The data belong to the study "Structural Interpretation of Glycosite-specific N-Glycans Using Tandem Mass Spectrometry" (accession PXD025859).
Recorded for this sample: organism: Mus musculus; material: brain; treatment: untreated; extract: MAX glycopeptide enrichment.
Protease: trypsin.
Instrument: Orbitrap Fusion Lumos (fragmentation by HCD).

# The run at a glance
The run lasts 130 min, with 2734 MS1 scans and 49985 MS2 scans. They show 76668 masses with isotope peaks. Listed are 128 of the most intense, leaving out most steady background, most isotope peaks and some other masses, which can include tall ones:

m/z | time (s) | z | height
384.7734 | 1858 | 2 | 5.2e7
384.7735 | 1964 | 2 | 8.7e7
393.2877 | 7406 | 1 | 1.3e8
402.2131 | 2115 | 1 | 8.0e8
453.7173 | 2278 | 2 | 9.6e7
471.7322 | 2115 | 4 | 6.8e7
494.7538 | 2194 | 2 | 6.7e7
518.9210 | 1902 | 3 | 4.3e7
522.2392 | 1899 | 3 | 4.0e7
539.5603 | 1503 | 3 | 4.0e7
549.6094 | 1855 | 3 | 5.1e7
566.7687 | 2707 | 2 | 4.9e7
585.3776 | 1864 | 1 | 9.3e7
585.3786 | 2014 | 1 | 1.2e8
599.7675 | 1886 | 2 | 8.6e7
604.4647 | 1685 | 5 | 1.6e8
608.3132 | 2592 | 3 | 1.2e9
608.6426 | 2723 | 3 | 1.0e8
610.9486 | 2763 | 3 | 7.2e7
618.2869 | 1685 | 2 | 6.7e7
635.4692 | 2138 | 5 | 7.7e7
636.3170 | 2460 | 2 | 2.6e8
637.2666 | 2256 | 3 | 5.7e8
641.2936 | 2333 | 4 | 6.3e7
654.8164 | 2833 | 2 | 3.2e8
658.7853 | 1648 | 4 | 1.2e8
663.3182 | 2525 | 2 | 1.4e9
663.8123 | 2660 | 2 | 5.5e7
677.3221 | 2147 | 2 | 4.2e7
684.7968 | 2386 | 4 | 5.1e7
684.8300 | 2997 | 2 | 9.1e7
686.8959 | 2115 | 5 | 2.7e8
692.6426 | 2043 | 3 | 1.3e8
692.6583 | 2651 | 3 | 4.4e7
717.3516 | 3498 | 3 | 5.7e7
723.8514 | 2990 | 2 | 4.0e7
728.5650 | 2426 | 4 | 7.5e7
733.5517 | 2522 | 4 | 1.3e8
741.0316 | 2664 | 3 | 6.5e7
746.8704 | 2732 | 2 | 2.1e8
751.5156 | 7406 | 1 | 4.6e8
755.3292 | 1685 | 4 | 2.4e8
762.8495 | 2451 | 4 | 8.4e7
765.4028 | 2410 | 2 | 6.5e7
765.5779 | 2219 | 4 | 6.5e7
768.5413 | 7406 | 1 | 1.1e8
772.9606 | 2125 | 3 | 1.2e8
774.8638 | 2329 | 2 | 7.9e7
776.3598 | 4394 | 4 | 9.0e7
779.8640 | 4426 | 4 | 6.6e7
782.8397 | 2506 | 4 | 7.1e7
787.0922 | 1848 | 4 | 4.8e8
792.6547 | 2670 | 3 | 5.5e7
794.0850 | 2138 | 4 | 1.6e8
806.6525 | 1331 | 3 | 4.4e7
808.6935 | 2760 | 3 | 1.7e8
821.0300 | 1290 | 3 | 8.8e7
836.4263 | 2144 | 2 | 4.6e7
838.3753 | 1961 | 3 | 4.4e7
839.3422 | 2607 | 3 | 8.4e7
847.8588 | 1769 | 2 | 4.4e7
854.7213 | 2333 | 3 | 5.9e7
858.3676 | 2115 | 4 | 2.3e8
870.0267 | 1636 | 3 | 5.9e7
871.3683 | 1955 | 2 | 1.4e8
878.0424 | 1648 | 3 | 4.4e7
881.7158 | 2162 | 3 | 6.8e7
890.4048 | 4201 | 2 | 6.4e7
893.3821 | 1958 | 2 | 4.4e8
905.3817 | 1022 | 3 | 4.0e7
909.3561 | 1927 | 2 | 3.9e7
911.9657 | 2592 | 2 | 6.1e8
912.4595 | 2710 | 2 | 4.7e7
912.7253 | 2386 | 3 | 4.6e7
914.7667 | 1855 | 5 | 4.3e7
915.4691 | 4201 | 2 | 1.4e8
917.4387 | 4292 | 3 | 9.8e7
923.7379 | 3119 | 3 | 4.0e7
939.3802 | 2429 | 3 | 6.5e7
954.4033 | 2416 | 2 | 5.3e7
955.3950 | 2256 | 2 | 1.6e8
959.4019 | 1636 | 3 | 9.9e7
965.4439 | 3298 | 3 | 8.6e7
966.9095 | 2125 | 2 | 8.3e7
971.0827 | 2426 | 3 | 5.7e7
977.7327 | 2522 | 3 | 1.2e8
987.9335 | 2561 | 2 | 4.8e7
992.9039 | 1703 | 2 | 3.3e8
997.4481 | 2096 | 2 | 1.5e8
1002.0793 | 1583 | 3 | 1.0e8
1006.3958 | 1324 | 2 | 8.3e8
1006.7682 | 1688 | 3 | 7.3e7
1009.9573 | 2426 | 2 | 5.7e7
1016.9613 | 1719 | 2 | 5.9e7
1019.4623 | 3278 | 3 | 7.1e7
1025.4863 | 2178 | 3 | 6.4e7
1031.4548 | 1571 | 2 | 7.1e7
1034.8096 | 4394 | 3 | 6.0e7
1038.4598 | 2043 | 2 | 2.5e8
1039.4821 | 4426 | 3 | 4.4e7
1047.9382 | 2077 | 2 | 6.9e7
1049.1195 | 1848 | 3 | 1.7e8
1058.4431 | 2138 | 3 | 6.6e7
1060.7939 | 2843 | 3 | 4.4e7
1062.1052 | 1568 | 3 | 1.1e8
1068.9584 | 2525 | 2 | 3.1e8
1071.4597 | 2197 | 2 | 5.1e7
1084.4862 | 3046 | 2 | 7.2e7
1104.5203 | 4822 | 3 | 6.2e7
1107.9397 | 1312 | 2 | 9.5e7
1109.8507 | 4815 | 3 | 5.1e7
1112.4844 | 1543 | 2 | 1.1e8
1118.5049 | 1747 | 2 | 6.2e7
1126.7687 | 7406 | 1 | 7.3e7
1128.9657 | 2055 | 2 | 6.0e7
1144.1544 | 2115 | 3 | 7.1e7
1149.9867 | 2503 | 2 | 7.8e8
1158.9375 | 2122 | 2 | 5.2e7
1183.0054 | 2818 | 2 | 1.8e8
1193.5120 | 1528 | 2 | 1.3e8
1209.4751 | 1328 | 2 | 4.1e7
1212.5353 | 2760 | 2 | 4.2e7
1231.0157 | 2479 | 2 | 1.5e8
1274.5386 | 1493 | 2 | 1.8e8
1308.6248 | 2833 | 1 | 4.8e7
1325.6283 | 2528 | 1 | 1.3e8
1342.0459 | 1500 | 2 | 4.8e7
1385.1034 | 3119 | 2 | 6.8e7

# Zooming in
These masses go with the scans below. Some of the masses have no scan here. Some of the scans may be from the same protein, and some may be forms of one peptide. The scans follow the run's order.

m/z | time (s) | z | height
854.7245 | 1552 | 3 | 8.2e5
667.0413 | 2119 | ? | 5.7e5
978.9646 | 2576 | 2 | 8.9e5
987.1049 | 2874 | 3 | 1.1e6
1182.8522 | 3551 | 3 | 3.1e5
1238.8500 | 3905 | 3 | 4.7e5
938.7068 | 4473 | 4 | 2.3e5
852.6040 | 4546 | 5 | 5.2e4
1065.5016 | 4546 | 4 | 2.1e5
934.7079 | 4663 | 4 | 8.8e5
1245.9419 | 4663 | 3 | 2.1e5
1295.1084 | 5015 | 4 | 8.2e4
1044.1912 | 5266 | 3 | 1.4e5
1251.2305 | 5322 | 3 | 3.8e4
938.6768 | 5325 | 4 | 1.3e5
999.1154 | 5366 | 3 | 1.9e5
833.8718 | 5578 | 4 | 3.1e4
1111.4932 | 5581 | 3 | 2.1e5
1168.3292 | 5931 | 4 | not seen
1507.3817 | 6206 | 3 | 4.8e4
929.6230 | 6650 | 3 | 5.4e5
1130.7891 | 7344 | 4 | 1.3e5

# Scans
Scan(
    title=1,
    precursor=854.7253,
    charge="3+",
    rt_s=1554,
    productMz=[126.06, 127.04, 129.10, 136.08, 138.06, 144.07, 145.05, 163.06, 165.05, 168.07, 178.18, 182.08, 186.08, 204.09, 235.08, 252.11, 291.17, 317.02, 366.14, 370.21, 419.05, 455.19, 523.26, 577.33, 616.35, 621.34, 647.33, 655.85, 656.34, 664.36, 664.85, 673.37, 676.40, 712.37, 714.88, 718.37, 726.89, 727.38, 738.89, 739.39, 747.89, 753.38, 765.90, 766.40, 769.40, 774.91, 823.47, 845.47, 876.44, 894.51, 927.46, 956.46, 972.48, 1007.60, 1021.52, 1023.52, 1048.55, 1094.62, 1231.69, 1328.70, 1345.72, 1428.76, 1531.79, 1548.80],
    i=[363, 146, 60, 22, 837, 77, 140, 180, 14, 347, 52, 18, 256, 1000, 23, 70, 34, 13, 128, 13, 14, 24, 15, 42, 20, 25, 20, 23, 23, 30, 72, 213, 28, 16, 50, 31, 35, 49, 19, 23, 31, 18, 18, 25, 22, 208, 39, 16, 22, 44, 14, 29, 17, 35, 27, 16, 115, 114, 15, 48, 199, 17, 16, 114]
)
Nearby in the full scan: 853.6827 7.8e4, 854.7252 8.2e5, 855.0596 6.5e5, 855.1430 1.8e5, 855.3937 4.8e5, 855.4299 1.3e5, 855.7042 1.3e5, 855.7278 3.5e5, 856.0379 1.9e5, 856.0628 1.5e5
Candidate peptides:
1. N(+1216.42)HSLAFVGTKSGK: probable
From: Plexin-A4 (Plxna4, Q80UG2)
Fragment annotation:
ion	m/z
y1-H2O	129.10
HexNAc fragment oxonium	138.06
HexNAc fragment oxonium	144.07
HexNAc-2H2O oxonium	168.07
HexNAc-H2O oxonium	186.08
HexNAc oxonium	204.09
b2-NH3	235.08
b2	252.11
y3	291.17
HexHexNAc oxonium	366.14
b5	523.26
y6	577.33
y12^2	616.35
Y0^2	673.37
y7	676.40
b7	769.40
Y1^2	774.91
y8	823.47
Y2^2	876.44
y9	894.51
b9	927.46
y10	1007.60
y11	1094.62
y12	1231.69
Y0	1345.72
Y1	1548.80

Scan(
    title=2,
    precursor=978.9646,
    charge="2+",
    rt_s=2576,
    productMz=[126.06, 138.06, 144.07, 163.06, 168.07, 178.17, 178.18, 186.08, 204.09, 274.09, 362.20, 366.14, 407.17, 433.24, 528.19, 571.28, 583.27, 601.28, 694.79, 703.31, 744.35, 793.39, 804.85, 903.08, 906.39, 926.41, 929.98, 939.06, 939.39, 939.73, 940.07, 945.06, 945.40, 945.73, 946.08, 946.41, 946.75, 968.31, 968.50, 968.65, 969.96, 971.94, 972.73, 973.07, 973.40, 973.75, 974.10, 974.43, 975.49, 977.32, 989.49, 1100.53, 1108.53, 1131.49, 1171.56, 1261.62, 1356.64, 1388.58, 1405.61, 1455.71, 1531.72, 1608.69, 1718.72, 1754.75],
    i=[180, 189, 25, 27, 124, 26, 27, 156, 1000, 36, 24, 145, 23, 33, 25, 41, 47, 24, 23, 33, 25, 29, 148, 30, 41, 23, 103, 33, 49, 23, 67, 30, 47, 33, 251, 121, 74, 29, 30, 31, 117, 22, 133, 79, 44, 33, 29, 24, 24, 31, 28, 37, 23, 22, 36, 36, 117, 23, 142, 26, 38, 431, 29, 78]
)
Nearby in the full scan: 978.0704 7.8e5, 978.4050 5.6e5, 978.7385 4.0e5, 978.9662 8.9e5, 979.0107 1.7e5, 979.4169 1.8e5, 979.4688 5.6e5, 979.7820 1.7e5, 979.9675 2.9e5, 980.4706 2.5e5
Candidate peptides:
1. AEEATVGQAEEATVGHTEK: probable
From: A-kinase anchor protein 5 (Akap5, D3YVF0)
Fragment annotation:
ion	m/z
y5	571.28
b6-H2O	583.27
b6	601.28
precursor-H2O^2	969.96
y10	1100.53
y11	1171.56
y13	1356.64
y14	1455.71

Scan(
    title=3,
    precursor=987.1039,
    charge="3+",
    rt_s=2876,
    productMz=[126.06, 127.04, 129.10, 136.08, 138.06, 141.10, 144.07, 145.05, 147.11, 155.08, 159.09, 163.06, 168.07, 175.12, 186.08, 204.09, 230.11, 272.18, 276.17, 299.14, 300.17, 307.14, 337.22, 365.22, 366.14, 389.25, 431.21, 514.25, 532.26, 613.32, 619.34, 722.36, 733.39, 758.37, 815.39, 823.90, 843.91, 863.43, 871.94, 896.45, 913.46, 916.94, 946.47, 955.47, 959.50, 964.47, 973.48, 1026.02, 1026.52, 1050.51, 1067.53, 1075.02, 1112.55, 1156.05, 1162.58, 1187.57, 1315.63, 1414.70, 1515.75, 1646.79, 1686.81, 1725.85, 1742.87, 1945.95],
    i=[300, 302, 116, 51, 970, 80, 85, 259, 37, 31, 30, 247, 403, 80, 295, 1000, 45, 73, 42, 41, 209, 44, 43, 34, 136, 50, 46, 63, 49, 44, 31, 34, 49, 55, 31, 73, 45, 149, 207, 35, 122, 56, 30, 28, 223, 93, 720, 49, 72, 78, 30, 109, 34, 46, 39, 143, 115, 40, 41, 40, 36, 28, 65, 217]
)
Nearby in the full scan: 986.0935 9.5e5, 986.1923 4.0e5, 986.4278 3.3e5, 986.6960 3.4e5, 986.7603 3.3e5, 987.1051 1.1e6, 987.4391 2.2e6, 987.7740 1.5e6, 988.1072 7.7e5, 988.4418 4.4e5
Candidate peptides:
1. IWMTVQHN(+1216.42)NTELTR: probable
From: Contactin-associated protein like 5-1 (Cntnap5a, Q0V8T9)
Fragment annotation:
ion	m/z
HexNAc fragment oxonium	138.06
HexNAc fragment oxonium	144.07
Imm-W	159.09
HexNAc-2H2O oxonium	168.07
y1	175.12
HexNAc-H2O oxonium	186.08
HexNAc oxonium	204.09
a2	272.18
y2	276.17
b2	300.17
HexHexNAc oxonium	366.14
y3	389.25
b3	431.21
b4-H2O	514.25
b4	532.26
b5-H2O	613.32
y5	619.34
y12^2	722.36
y6	733.39
y13^2	815.39
Y0^2	871.94
b7	896.45
Y1^2	973.48
Y2^2	1075.02
y9	1112.55
Y3^2	1156.05
Y0	1742.87
Y1	1945.95

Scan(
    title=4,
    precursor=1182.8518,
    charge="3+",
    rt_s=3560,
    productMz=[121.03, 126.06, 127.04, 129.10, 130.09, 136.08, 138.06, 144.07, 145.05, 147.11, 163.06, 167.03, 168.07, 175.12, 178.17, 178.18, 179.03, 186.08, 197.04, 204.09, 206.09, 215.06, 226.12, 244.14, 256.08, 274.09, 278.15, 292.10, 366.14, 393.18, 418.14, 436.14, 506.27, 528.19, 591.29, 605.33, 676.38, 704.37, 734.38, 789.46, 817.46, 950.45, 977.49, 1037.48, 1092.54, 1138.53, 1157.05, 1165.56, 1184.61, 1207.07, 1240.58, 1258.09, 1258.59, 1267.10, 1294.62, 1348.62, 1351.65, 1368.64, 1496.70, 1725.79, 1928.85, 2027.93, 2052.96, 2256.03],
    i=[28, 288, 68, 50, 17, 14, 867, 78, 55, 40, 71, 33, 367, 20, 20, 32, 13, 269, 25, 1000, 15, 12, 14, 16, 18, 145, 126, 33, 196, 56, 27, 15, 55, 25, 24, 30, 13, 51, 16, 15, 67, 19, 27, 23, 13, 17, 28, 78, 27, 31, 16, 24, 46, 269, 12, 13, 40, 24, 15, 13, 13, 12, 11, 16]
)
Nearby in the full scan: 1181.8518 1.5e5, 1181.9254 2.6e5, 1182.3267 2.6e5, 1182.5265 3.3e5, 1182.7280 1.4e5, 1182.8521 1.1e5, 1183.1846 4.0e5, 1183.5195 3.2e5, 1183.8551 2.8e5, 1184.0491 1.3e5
Candidate peptides:
1. RSPSYIIC(+57.02)NTTSSEEVLDMK carrying about 1216 Da of N-glycan of unsettled composition: probable
From: Plexin-A4 (Plxna4, Q80UG2)
Fragment annotation:
ion	m/z
y1-H2O	129.10
y1-NH3	130.09
Imm-Y	136.08
HexNAc fragment oxonium	138.06
HexNAc fragment oxonium	144.07
y1	147.11
HexNAc-2H2O oxonium	168.07
HexNAc-H2O oxonium	186.08
HexNAc oxonium	204.09
b2	244.14
y2	278.15
HexHexNAc oxonium	366.14
y3	393.18
y4	506.27
Hex2HexNAc oxonium	528.19
b5	591.29
y5	605.33
a6	676.38
b6	704.37
y6	734.38
a7	789.46
b7	817.46
y8	950.45
b8	977.49
y9	1037.48
y10	1138.53
Y0^2	1165.56
Y1^2	1267.10
Y2^2	1368.64
b15	1725.79
b18	2052.96

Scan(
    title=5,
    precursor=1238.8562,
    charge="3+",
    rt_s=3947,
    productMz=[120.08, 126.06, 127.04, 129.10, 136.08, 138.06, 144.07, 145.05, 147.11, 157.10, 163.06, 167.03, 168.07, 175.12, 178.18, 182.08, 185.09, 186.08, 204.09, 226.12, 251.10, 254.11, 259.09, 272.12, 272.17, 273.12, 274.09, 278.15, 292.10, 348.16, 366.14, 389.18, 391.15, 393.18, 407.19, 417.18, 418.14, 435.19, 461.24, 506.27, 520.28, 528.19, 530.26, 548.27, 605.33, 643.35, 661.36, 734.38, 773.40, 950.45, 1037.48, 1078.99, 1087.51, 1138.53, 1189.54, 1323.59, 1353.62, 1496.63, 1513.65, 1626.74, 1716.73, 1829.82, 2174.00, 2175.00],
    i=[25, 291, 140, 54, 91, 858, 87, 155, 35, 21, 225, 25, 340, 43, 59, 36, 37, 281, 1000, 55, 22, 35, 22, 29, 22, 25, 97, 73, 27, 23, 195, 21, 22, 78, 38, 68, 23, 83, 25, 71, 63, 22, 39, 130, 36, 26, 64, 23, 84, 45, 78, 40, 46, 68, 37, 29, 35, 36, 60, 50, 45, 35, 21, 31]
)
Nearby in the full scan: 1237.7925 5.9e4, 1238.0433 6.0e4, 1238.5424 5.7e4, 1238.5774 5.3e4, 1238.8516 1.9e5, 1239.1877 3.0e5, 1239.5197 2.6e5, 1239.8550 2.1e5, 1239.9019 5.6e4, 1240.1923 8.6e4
Candidate peptides: no reliable match

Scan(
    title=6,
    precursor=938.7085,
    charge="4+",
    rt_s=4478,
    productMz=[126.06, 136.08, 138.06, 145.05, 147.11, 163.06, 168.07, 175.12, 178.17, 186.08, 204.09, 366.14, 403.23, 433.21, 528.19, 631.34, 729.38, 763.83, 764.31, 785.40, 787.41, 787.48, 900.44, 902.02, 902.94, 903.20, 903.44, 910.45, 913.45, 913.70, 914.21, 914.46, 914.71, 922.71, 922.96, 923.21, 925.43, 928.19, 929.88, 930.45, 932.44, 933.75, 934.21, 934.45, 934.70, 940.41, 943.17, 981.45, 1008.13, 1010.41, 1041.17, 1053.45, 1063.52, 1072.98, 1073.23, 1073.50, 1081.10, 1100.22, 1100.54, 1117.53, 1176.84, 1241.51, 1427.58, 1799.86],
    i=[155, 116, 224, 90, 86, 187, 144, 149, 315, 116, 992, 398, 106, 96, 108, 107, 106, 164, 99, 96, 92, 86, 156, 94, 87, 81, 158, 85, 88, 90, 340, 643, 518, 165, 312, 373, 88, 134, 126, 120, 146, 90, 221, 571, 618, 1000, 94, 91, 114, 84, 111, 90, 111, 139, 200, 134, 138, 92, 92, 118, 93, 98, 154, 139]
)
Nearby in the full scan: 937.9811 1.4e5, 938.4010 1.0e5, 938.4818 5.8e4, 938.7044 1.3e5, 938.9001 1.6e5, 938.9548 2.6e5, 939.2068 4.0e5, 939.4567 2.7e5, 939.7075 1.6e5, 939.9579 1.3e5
Candidate peptides: no reliable match

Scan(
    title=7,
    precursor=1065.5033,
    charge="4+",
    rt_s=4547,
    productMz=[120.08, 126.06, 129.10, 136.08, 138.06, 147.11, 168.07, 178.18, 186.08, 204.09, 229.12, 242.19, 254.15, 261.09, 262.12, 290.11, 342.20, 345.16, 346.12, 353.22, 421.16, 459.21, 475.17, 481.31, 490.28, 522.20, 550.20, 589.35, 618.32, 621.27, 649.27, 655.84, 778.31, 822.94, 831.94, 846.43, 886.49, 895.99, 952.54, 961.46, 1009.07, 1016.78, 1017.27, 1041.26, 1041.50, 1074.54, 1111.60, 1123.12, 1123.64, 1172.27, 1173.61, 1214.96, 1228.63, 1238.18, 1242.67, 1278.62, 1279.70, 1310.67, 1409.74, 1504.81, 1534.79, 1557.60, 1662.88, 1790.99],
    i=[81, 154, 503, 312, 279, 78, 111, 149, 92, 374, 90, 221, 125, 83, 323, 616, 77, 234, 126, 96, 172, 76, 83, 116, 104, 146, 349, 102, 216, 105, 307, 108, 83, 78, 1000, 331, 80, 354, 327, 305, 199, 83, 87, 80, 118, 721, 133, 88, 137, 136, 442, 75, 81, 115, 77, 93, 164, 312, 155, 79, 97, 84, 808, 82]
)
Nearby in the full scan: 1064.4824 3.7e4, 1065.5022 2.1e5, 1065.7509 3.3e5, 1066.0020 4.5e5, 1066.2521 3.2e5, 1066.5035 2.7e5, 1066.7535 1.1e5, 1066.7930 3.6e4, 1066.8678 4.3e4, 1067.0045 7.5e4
Candidate peptides:
1. GS(+79.97)YMEVEDNRS(+79.97)QVETEDLILKPGVVHVIDIDRGEEK: probable
From: Aquaporin-4 (Aqp4, P55088)
Fragment annotation:
ion	m/z
y1-H2O	129.10
Imm-Y	136.08
y1	147.11
int. EV	229.12
int. LK	242.19
int. PGV	254.15
int. ME	261.09
b3-H3PO4	290.11
int. DLI	342.20
int. TED	346.12
int. PGVV	353.22
b4-H3PO4	421.16
int. VETE	459.21
int. ETED	475.17
int. PGVVH	490.28
b5-H3PO4	550.20
int. PGVVHV	589.35
y5	618.32
b6-H3PO4	649.27
y11^2	655.84
b7-H3PO4	778.31
y15-H2O^2	822.94
y15^2	831.94
y7	846.43
y16^2	895.99
y17^2	952.54
y8	961.46
y18^2	1009.07
y9	1074.54
y20^2	1123.12
y10	1173.61
y22^2	1238.18
y11	1310.67
y12	1409.74
b13-H3PO4	1557.60
y15	1662.88
y16	1790.99

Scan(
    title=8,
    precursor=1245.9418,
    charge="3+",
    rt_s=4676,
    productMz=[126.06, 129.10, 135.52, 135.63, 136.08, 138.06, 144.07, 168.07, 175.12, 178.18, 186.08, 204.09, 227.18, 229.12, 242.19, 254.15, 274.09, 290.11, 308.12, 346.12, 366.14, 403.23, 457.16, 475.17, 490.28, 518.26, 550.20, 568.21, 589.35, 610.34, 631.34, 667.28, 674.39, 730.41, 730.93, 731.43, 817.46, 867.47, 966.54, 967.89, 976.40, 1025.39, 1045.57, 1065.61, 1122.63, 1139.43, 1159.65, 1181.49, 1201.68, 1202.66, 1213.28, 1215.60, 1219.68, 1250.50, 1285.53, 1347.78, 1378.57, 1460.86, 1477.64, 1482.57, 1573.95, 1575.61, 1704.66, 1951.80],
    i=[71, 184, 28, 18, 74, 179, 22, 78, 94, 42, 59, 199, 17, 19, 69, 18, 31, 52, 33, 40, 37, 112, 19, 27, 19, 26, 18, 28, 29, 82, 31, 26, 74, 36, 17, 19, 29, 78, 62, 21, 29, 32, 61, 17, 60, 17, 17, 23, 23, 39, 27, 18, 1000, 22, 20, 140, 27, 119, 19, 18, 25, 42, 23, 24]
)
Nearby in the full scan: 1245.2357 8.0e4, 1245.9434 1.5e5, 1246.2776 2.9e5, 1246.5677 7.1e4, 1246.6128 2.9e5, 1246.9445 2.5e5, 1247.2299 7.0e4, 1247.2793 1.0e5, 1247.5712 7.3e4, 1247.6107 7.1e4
Candidate peptides:
1. GSYMEVEDNRS(+79.97)QVETEDLILKPGVVHVIDIDR: secure
From: Aquaporin-4 (Aqp4, P55088)
Fragment annotation:
ion	m/z
Imm-Y	136.08
y1	175.12
int. LI	227.18
int. EV	229.12
int. LK	242.19
int. PGV	254.15
b3-H2O	290.11
b3	308.12
int. TED	346.12
y3	403.23
int. ETED	475.17
int. PGVVH	490.28
y4	518.26
b5-H2O	550.20
b5	568.21
int. PGVVHV	589.35
y11^2	610.34
y5	631.34
b6	667.28
y12^2	674.39
y6	730.41
y13^2	730.93
y7	867.47
y8	966.54
b17-H3PO4^2	976.40
b9	1025.39
y9	1065.61
y10	1122.63
b10	1181.49
y11-H2O	1201.68
y11-NH3	1202.66
precursor-H3PO4^3	1213.28
y11	1219.68
y12	1347.78
b12-H3PO4	1378.57
y13	1460.86
b13-H3PO4	1477.64
y14	1573.95
b13	1575.61
b14	1704.66
b17-H3PO4	1951.80

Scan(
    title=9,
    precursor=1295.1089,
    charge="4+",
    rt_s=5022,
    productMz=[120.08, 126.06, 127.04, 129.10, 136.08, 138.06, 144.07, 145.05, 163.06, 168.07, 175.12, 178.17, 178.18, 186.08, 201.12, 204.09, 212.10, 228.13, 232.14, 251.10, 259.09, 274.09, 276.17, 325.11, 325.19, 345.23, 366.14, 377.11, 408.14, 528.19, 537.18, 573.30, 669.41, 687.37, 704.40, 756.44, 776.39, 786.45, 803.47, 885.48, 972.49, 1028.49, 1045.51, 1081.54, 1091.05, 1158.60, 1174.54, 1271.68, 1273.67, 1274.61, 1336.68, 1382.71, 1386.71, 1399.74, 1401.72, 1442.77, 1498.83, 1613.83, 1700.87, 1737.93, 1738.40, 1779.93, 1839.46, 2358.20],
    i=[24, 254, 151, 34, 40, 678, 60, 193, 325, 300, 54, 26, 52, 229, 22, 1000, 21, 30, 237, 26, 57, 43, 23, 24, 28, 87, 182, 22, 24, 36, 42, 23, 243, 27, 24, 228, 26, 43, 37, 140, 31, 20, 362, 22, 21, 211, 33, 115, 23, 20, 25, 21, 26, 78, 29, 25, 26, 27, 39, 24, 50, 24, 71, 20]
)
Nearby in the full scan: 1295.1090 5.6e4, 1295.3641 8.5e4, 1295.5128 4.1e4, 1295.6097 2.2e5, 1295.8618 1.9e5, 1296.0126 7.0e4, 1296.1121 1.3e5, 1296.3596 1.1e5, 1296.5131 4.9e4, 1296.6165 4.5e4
Candidate peptides: not identified

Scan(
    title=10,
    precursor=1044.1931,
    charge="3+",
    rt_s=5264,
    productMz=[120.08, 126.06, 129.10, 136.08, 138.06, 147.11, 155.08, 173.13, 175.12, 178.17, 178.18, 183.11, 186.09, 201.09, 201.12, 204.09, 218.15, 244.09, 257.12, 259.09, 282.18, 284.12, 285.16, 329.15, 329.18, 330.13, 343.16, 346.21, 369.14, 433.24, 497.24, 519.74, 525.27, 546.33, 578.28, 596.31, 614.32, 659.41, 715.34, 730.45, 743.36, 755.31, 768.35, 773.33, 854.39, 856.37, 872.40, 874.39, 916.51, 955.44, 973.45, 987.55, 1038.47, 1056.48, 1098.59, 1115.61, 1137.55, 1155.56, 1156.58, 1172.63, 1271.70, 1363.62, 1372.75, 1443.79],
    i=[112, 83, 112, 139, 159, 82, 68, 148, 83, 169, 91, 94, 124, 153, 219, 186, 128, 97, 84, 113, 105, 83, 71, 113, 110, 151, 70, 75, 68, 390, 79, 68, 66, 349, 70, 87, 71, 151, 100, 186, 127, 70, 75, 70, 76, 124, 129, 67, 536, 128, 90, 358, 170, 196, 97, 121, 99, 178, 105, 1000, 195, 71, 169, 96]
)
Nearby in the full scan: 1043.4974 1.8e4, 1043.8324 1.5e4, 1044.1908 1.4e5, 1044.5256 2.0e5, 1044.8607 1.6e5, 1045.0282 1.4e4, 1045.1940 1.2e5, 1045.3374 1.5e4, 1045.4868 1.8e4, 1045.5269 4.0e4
Candidate peptides:
1. VTVDQAEETTVGQAEEATVGQAGEAILSQAK: secure
From: A-kinase anchor protein 5 (Akap5, D3YVF0)
Fragment annotation:
ion	m/z
y1-H2O	129.10
y1	147.11
a2	173.13
b2-H2O	183.11
int. GQ	186.09
int. AE	201.09
b2	201.12
y2	218.15
int. DQ	244.09
int. GQA	257.12
int. EE	259.09
b3-H2O	282.18
int. VGQ	285.16
int. QAE	329.15
y3-NH3	329.18
int. AEE	330.13
int. VDQ	343.16
y3	346.21
y4	433.24
b5-H2O	525.27
y5	546.33
b6-H2O	596.31
y6	659.41
y7	730.45
b7	743.36
b8-H2O	854.39
b8	872.40
y9	916.51
b9-H2O	955.44
b9	973.45
y10	987.55
b10-H2O	1056.48
y11-NH3	1098.59
y11	1115.61
b11-H2O	1155.56
y12	1172.63
y13	1271.70
y14	1372.75
y15	1443.79

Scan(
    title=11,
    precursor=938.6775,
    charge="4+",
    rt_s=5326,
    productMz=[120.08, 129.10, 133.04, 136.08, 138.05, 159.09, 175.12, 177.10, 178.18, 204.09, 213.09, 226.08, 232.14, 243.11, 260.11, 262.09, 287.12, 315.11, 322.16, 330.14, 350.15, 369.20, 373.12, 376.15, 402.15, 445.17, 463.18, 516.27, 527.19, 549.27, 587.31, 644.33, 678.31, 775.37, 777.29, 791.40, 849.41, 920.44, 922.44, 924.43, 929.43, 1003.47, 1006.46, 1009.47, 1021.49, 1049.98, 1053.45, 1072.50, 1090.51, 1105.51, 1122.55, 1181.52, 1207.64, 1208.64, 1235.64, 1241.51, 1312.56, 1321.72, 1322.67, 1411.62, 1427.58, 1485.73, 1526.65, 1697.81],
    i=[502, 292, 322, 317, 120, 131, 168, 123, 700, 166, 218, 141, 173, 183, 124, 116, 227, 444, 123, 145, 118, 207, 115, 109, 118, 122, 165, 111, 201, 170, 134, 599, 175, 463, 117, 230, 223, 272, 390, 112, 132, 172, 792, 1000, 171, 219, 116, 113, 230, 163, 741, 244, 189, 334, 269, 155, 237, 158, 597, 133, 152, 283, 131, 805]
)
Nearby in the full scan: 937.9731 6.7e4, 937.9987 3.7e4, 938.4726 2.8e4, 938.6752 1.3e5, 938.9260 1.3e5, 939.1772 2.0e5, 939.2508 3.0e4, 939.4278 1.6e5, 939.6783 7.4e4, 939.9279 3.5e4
Candidate peptides:
1. GFSKEELETC(+57.02)MVNQSPGC(+57.02)PDYSILSFMGAFHGR: secure
From: 4-aminobutyrate aminotransferase, mitochondrial (Abat, P61922)
Fragment annotation:
ion	m/z
Imm-F	120.08
Imm-C(cam)	133.04
Imm-Y	136.08
y1	175.12
a2	177.10
int. PD	213.09
y2	232.14
int. NQ	243.11
int. MGA	260.11
int. TC(+57.02)	262.09
int. PGC(+57.02)	315.11
int. NQS	330.14
y3	369.20
int. C(+57.02)PD	373.12
int. PDY	376.15
int. SPGC(+57.02)	402.15
int. PDYS	463.18
y4	516.27
int. PGC(+57.02)PD	527.19
b5	549.27
y5	587.31
y6	644.33
b6	678.31
y7	775.37
b7	791.40
y15^2	849.41
b8	920.44
y8	922.44
y16^2	929.43
b9-H2O	1003.47
y18^2	1006.46
y9	1009.47
b9	1021.49
y19^2	1049.98
y10	1122.55
b10	1181.52
y11	1235.64
b11	1312.56
y12	1322.67
b12	1411.62
y13	1485.73
y15	1697.81

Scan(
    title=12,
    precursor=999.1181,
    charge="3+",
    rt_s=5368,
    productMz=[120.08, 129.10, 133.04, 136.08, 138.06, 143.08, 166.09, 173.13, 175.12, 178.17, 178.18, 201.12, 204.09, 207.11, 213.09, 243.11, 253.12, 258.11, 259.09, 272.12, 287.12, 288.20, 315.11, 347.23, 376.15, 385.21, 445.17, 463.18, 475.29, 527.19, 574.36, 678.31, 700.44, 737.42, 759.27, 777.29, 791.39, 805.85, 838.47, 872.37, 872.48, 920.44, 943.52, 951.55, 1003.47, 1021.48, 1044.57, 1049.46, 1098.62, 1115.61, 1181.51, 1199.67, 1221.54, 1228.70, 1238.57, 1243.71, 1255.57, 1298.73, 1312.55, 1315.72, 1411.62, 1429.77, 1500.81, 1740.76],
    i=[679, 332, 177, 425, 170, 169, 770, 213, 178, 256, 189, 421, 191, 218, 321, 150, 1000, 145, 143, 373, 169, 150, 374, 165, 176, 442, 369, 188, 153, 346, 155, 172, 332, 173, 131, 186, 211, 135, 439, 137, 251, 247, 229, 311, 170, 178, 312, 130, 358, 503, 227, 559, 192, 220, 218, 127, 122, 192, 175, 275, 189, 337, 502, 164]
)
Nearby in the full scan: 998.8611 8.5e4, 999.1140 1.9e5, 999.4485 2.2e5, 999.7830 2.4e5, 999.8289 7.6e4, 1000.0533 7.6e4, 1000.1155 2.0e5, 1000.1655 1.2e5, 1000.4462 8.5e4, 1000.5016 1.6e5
Compared with scan 11, this peptide measures about 756.35 Da lighter. Shared peaks include scan 11's b6, b7, b8, b9, b10, b11 and b12. Shifted by that mass: scan 11's y8 to 166.09 (y1 here), y9 to 253.12 (y2 here).
Candidate peptides:
1. GFSKEELETC(+57.02)MVNQSPGC(+57.02)PDYSILSF: probable
From: 4-aminobutyrate aminotransferase, mitochondrial (Abat, P61922)
Fragment annotation:
ion	m/z
Imm-F	120.08
Imm-C(cam)	133.04
Imm-Y	136.08
y1	166.09
y2	253.12
int. PGC(+57.02)	315.11
int. PDY	376.15
int. PDYS	463.18
int. PGC(+57.02)PD	527.19
b6	678.31
b7	791.39
b8	920.44
b9-H2O	1003.47
b9	1021.48
b10	1181.51
y11	1255.57
b11	1312.55
b12	1411.62
b15	1740.76

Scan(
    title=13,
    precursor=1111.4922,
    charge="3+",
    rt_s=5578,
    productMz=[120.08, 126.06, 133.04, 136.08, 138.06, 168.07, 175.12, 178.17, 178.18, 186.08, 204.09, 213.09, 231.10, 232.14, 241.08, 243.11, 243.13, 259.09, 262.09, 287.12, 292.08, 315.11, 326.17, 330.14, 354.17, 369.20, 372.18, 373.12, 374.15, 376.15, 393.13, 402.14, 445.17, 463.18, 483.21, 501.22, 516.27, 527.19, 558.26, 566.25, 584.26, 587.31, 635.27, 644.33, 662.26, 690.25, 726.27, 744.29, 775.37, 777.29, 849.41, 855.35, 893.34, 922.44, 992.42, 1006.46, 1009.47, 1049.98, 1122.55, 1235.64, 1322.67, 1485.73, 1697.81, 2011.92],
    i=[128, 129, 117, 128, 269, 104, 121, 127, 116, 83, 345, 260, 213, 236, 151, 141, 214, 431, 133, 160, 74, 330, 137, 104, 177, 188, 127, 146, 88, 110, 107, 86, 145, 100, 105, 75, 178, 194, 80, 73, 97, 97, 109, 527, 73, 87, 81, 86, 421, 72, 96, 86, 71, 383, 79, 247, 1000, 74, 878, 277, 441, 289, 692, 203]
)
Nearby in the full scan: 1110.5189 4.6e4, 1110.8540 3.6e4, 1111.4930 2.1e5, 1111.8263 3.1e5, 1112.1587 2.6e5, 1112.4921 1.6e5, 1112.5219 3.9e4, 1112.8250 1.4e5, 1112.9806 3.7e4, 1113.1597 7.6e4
Compared with scan 11, the neutral mass is about 419.23 Da lighter. Recurring here: scan 11's y10, y11, y12, y13, y15, y15^2, y18^2 and y19^2. Moved by the same mass: scan 11's b6 to 259.09 (b2 here), b7 to 372.18 (b3 here), b8 to 501.22 (b4 here), b11 to 893.34 (b7 here).
Candidate peptides:
1. EELETC(+57.02)MVNQSPGC(+57.02)PDYSILSFMGAFHGR: secure
From: 4-aminobutyrate aminotransferase, mitochondrial (Abat, P61922)
Fragment annotation:
ion	m/z
Imm-F	120.08
Imm-C(cam)	133.04
Imm-Y	136.08
y1	175.12
int. PD	213.09
a2	231.10
y2	232.14
b2-H2O	241.08
int. NQ	243.11
int. EL	243.13
b2	259.09
int. TC(+57.02)	262.09
int. C(+57.02)M	292.08
int. PGC(+57.02)	315.11
int. NQS	330.14
b3-H2O	354.17
y3	369.20
b3	372.18
int. C(+57.02)PD	373.12
int. PDY	376.15
int. TC(+57.02)M	393.13
int. SPGC(+57.02)	402.14
int. PDYS	463.18
b4-H2O	483.21
b4	501.22
y4	516.27
int. PGC(+57.02)PD	527.19
b5-H2O	584.26
y5	587.31
y6	644.33
int. PGC(+57.02)PDY	690.25
b6-H2O	744.29
y7	775.37
y15^2	849.41
b7	893.34
y8	922.44
y18^2	1006.46
y9	1009.47
y19^2	1049.98
y10	1122.55
y11	1235.64
y12	1322.67
y13	1485.73
y15	1697.81
y18	2011.92

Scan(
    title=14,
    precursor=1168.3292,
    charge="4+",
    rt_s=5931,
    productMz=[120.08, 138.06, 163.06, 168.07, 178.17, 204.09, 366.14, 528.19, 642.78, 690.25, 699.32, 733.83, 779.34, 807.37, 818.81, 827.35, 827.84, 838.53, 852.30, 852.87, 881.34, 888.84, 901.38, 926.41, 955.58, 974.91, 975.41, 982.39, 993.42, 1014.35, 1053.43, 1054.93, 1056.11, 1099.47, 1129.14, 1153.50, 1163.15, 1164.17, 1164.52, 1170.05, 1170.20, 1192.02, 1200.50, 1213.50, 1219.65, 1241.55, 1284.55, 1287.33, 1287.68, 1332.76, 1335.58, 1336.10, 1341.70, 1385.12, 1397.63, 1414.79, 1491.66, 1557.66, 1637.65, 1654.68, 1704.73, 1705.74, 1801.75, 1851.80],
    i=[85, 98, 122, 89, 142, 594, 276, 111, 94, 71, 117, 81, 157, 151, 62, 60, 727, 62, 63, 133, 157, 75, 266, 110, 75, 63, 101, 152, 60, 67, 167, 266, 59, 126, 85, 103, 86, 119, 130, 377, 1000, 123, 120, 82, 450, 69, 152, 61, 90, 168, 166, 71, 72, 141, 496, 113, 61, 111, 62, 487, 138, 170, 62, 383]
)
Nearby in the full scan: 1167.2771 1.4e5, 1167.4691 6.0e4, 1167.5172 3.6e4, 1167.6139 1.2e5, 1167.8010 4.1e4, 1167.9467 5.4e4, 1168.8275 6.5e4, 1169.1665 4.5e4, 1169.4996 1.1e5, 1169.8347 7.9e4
Candidate peptides: unknown

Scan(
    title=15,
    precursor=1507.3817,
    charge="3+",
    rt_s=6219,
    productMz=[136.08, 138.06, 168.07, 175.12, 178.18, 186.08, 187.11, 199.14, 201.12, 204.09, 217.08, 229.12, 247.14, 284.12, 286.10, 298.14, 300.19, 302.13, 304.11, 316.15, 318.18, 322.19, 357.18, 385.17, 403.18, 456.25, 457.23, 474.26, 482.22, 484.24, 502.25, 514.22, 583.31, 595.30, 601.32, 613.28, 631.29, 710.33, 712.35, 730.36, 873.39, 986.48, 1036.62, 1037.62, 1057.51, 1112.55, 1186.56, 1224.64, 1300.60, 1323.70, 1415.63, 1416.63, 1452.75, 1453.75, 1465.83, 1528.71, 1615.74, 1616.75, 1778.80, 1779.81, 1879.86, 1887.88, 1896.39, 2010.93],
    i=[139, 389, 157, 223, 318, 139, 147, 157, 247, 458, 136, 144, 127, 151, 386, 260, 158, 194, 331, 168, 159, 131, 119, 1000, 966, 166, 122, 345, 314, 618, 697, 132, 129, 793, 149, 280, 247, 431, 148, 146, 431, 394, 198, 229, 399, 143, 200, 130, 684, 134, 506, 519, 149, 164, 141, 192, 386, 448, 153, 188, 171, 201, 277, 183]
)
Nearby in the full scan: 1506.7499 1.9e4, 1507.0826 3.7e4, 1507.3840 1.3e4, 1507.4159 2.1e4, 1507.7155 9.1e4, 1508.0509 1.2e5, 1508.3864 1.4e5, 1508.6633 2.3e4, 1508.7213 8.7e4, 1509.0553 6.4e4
Candidate peptides:
1. VSDTVVEPYNATLSVHQLVENTDETYSIDNEALYDIC(+57.02)FR: secure
From: Tubulin beta-2A chain (Tubb2a, Q7TMM9)
Fragment annotation:
ion	m/z
Imm-Y	136.08
y1	175.12
b2	187.11
int. VV	199.14
int. TV	201.12
int. DT	217.08
int. VE	229.12
b3-H2O	284.12
int. SDT-H2O	286.10
int. DTV-H2O	298.14
int. TVV	300.19
b3	302.13
int. SDT	304.11
int. DTV	316.15
y2	322.19
b4-H2O	385.17
b4	403.18
int. LVEN	456.25
a5	474.26
y3	482.22
b5-H2O	484.24
b5	502.25
b6-H2O	583.31
y4	595.30
b6	601.32
y5	710.33
b7-H2O	712.35
b7	730.36
y6	873.39
y7	986.48
y8	1057.51
y9	1186.56
y10	1300.60
y11	1415.63
y11 M+1	1416.63
y12	1528.71
y13	1615.74
y13 M+1	1616.75
y14	1778.80
y14 M+1	1779.81
y15	1879.86

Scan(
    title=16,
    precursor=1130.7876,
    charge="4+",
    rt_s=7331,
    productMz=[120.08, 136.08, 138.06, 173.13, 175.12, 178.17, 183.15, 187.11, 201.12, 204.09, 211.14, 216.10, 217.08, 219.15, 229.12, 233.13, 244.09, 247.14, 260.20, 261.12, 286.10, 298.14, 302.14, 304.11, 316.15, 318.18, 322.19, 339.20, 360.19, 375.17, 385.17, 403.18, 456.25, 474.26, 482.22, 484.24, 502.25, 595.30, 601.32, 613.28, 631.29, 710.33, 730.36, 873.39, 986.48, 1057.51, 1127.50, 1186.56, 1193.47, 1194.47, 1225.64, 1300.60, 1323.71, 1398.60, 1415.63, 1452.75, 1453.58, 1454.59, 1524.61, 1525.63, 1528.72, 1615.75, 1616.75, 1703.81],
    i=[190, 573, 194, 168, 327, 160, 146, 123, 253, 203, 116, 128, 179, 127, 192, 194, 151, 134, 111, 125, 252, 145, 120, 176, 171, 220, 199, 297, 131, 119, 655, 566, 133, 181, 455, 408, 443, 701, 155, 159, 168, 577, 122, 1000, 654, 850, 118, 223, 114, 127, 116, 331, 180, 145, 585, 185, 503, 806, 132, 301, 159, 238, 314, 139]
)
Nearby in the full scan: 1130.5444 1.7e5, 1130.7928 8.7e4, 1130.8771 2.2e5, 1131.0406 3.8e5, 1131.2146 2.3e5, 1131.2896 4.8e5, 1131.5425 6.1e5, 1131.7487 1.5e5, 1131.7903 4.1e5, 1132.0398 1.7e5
Same neutral mass as scan 15, at another charge, but 19 min later. The peaks in common include that scan's y6, y7, y8, y9, y10, y11, y12 and y13.
Candidate peptides:
1. VSDTVVEPYNATLSVHQLVENTDETYSIDNEALYDIC(+57.02)FR: secure
From: Tubulin beta-2A chain (Tubb2a, Q7TMM9)
Fragment annotation:
ion	m/z
Imm-F	120.08
Imm-Y	136.08
int. TV-CO	173.13
y1	175.12
b2	187.11
int. TV	201.12
int. NT	216.10
int. DT	217.08
int. VE	229.12
int. PY-CO	233.13
int. EN	244.09
int. PY	261.12
int. SDT-H2O	286.10
int. DTV-H2O	298.14
b3	302.14
int. SDT	304.11
int. DTV	316.15
y2	322.19
int. PYN	375.17
b4-H2O	385.17
b4	403.18
int. LVEN	456.25
a5	474.26
y3	482.22
b5-H2O	484.24
b5	502.25
y4	595.30
b6	601.32
y5	710.33
b7	730.36
y6	873.39
y7	986.48
y8	1057.51
y9	1186.56
y10	1300.60
y11-NH3	1398.60
y11	1415.63
y12	1528.72
y13	1615.75
y13 M+1	1616.75

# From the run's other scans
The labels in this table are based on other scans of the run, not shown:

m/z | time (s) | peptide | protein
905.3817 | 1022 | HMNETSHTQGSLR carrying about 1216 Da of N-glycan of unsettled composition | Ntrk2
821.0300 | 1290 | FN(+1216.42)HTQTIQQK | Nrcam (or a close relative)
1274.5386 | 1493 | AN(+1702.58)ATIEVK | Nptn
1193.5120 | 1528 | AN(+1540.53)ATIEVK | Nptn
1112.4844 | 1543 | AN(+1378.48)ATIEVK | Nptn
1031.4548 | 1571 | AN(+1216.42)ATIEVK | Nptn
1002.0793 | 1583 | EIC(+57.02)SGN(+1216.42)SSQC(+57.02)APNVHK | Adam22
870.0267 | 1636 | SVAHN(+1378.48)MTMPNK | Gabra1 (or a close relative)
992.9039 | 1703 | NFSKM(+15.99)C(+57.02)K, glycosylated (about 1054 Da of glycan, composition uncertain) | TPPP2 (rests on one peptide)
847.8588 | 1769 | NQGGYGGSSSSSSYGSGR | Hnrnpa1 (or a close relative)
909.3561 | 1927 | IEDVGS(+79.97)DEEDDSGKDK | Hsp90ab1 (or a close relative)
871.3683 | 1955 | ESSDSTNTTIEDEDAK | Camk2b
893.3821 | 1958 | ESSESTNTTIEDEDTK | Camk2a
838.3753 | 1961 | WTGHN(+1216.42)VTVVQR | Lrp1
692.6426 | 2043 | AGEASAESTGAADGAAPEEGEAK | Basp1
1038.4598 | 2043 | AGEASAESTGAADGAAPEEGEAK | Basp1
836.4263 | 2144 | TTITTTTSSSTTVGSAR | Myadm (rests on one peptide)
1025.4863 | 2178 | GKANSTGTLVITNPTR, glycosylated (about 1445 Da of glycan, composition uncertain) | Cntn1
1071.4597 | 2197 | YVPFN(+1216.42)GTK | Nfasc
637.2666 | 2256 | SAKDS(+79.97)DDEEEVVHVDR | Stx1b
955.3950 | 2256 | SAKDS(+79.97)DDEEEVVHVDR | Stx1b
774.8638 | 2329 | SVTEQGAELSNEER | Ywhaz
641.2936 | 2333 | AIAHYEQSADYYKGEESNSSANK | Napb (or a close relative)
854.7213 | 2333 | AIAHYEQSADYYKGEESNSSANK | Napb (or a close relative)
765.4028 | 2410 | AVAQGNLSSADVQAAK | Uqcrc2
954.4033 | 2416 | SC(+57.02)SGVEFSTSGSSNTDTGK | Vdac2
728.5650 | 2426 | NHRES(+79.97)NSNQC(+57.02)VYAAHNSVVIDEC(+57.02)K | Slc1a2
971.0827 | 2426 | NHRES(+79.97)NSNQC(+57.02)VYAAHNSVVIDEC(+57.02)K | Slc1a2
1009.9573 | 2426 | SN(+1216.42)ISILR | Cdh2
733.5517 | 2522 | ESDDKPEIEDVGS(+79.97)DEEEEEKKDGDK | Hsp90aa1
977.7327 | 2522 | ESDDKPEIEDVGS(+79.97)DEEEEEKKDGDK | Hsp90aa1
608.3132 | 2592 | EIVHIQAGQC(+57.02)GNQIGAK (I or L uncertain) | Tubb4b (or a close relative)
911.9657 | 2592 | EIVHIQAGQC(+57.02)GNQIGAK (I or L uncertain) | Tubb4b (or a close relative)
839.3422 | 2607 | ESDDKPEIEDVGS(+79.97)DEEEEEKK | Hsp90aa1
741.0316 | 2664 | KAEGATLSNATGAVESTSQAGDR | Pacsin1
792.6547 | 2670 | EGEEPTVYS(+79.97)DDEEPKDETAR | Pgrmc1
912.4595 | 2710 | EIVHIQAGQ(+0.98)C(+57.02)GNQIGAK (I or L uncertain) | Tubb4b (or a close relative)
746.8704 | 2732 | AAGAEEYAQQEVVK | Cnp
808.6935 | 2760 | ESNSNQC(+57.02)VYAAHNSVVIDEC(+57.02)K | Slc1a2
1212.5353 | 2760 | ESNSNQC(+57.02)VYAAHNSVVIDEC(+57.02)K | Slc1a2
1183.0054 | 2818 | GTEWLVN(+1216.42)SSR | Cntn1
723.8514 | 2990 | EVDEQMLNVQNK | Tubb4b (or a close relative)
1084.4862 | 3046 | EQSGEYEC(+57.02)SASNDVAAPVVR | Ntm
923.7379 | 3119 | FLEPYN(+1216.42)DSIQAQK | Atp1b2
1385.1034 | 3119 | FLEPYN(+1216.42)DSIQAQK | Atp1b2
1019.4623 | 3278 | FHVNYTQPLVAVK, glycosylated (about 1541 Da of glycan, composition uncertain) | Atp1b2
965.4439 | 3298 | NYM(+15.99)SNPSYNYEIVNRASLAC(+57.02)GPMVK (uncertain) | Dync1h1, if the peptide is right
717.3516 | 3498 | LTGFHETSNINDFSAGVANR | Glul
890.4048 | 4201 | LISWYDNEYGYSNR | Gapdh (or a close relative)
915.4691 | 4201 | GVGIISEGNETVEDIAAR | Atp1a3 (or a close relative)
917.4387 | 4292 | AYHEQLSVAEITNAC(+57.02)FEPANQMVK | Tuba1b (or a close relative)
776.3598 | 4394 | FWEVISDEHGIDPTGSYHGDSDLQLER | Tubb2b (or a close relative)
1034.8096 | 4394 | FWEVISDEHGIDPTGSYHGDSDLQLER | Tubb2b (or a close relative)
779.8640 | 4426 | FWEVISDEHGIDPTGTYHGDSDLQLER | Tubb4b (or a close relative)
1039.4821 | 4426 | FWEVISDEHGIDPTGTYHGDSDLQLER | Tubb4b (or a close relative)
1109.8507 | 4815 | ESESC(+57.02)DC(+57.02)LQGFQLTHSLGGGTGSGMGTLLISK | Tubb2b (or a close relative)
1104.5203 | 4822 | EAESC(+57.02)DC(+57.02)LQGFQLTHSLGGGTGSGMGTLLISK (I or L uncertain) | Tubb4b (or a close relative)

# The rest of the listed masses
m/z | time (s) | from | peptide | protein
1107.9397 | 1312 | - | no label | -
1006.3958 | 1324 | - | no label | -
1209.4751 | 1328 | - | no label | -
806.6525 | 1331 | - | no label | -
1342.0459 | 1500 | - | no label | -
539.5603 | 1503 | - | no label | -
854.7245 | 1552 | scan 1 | N(+1216.42)HSLAFVGTKSGK | Plxna4
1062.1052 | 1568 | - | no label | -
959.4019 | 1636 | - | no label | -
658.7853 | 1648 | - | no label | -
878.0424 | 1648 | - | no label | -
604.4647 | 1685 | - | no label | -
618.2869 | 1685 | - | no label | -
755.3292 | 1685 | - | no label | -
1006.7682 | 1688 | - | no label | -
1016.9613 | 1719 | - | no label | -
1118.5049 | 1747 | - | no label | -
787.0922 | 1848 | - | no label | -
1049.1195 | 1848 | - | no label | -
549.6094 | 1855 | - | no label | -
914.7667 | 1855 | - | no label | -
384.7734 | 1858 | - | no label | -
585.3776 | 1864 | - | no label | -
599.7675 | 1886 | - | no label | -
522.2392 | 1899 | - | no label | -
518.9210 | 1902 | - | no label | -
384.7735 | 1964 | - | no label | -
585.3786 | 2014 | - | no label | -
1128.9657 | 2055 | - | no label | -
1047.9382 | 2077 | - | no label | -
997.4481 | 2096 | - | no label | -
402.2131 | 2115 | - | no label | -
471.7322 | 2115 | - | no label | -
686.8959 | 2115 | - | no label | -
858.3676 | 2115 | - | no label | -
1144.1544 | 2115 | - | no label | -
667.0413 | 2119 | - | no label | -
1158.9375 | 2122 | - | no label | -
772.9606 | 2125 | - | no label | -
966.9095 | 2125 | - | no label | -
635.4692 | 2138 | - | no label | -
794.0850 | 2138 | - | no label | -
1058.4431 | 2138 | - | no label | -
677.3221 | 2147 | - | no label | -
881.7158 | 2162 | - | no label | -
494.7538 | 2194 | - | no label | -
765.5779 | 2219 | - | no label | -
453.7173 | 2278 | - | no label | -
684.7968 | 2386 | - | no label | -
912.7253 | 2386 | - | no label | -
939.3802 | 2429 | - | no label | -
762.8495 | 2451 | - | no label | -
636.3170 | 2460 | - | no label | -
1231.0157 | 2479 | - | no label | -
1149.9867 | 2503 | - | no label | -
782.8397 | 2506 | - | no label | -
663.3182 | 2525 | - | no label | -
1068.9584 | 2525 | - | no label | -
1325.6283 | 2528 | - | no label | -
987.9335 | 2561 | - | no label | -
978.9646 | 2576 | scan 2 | AEEATVGQAEEATVGHTEK | Akap5
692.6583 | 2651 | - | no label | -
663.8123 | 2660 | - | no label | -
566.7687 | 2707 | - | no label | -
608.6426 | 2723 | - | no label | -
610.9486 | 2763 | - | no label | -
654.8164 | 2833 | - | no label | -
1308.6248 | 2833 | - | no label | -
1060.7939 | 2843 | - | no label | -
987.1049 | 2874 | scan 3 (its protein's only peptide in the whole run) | IWMTVQHN(+1216.42)NTELTR | Cntnap5a (rests on one peptide)
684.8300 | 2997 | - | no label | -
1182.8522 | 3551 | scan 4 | RSPSYIIC(+57.02)NTTSSEEVLDMK with an N-glycan of about 1216 Da, composition not settled | Plxna4
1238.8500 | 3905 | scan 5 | no label | -
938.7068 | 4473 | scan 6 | no label | -
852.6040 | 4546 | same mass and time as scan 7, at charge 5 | GS(+79.97)YMEVEDNRS(+79.97)QVETEDLILKPGVVHVIDIDRGEEK | Aqp4
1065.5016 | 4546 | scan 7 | GS(+79.97)YMEVEDNRS(+79.97)QVETEDLILKPGVVHVIDIDRGEEK | Aqp4
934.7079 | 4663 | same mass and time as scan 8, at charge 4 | GSYMEVEDNRS(+79.97)QVETEDLILKPGVVHVIDIDR | Aqp4
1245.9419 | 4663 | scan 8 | GSYMEVEDNRS(+79.97)QVETEDLILKPGVVHVIDIDR | Aqp4
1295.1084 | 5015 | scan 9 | no label | -
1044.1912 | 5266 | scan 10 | VTVDQAEETTVGQAEEATVGQAGEAILSQAK | Akap5
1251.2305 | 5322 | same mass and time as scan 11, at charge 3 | GFSKEELETC(+57.02)MVNQSPGC(+57.02)PDYSILSFMGAFHGR | Abat
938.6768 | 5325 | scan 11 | GFSKEELETC(+57.02)MVNQSPGC(+57.02)PDYSILSFMGAFHGR | Abat
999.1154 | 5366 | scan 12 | GFSKEELETC(+57.02)MVNQSPGC(+57.02)PDYSILSF | Abat
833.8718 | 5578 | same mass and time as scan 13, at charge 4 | EELETC(+57.02)MVNQSPGC(+57.02)PDYSILSFMGAFHGR | Abat
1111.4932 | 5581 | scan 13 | EELETC(+57.02)MVNQSPGC(+57.02)PDYSILSFMGAFHGR | Abat
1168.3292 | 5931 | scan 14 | no label | -
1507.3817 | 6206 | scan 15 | VSDTVVEPYNATLSVHQLVENTDETYSIDNEALYDIC(+57.02)FR | Tubb2a
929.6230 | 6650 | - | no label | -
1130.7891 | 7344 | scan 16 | VSDTVVEPYNATLSVHQLVENTDETYSIDNEALYDIC(+57.02)FR | Tubb2a
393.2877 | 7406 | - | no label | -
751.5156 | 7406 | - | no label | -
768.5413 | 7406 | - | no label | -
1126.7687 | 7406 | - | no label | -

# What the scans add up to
- Scans 1 and 4: 2 peptides of Plexin-A4 (Plxna4, Q80UG2). These scans cover residues 441-453 and 998-1017 of its 1893 residues.
- Scans 2 and 10: 2 peptides of A-kinase anchor protein 5 (Akap5, D3YVF0). These scans cover residues 394-424 and 440-458 of its 745 residues.
- Scans 7 and 8: 2 peptides of Aquaporin-4 (Aqp4, P55088). These scans cover residues 275-310 of its 323 residues.
- Scans 11, 12 and 13: 3 peptides of 4-aminobutyrate aminotransferase, mitochondrial (Abat, P61922). These scans cover residues 188-220 of its 500 residues.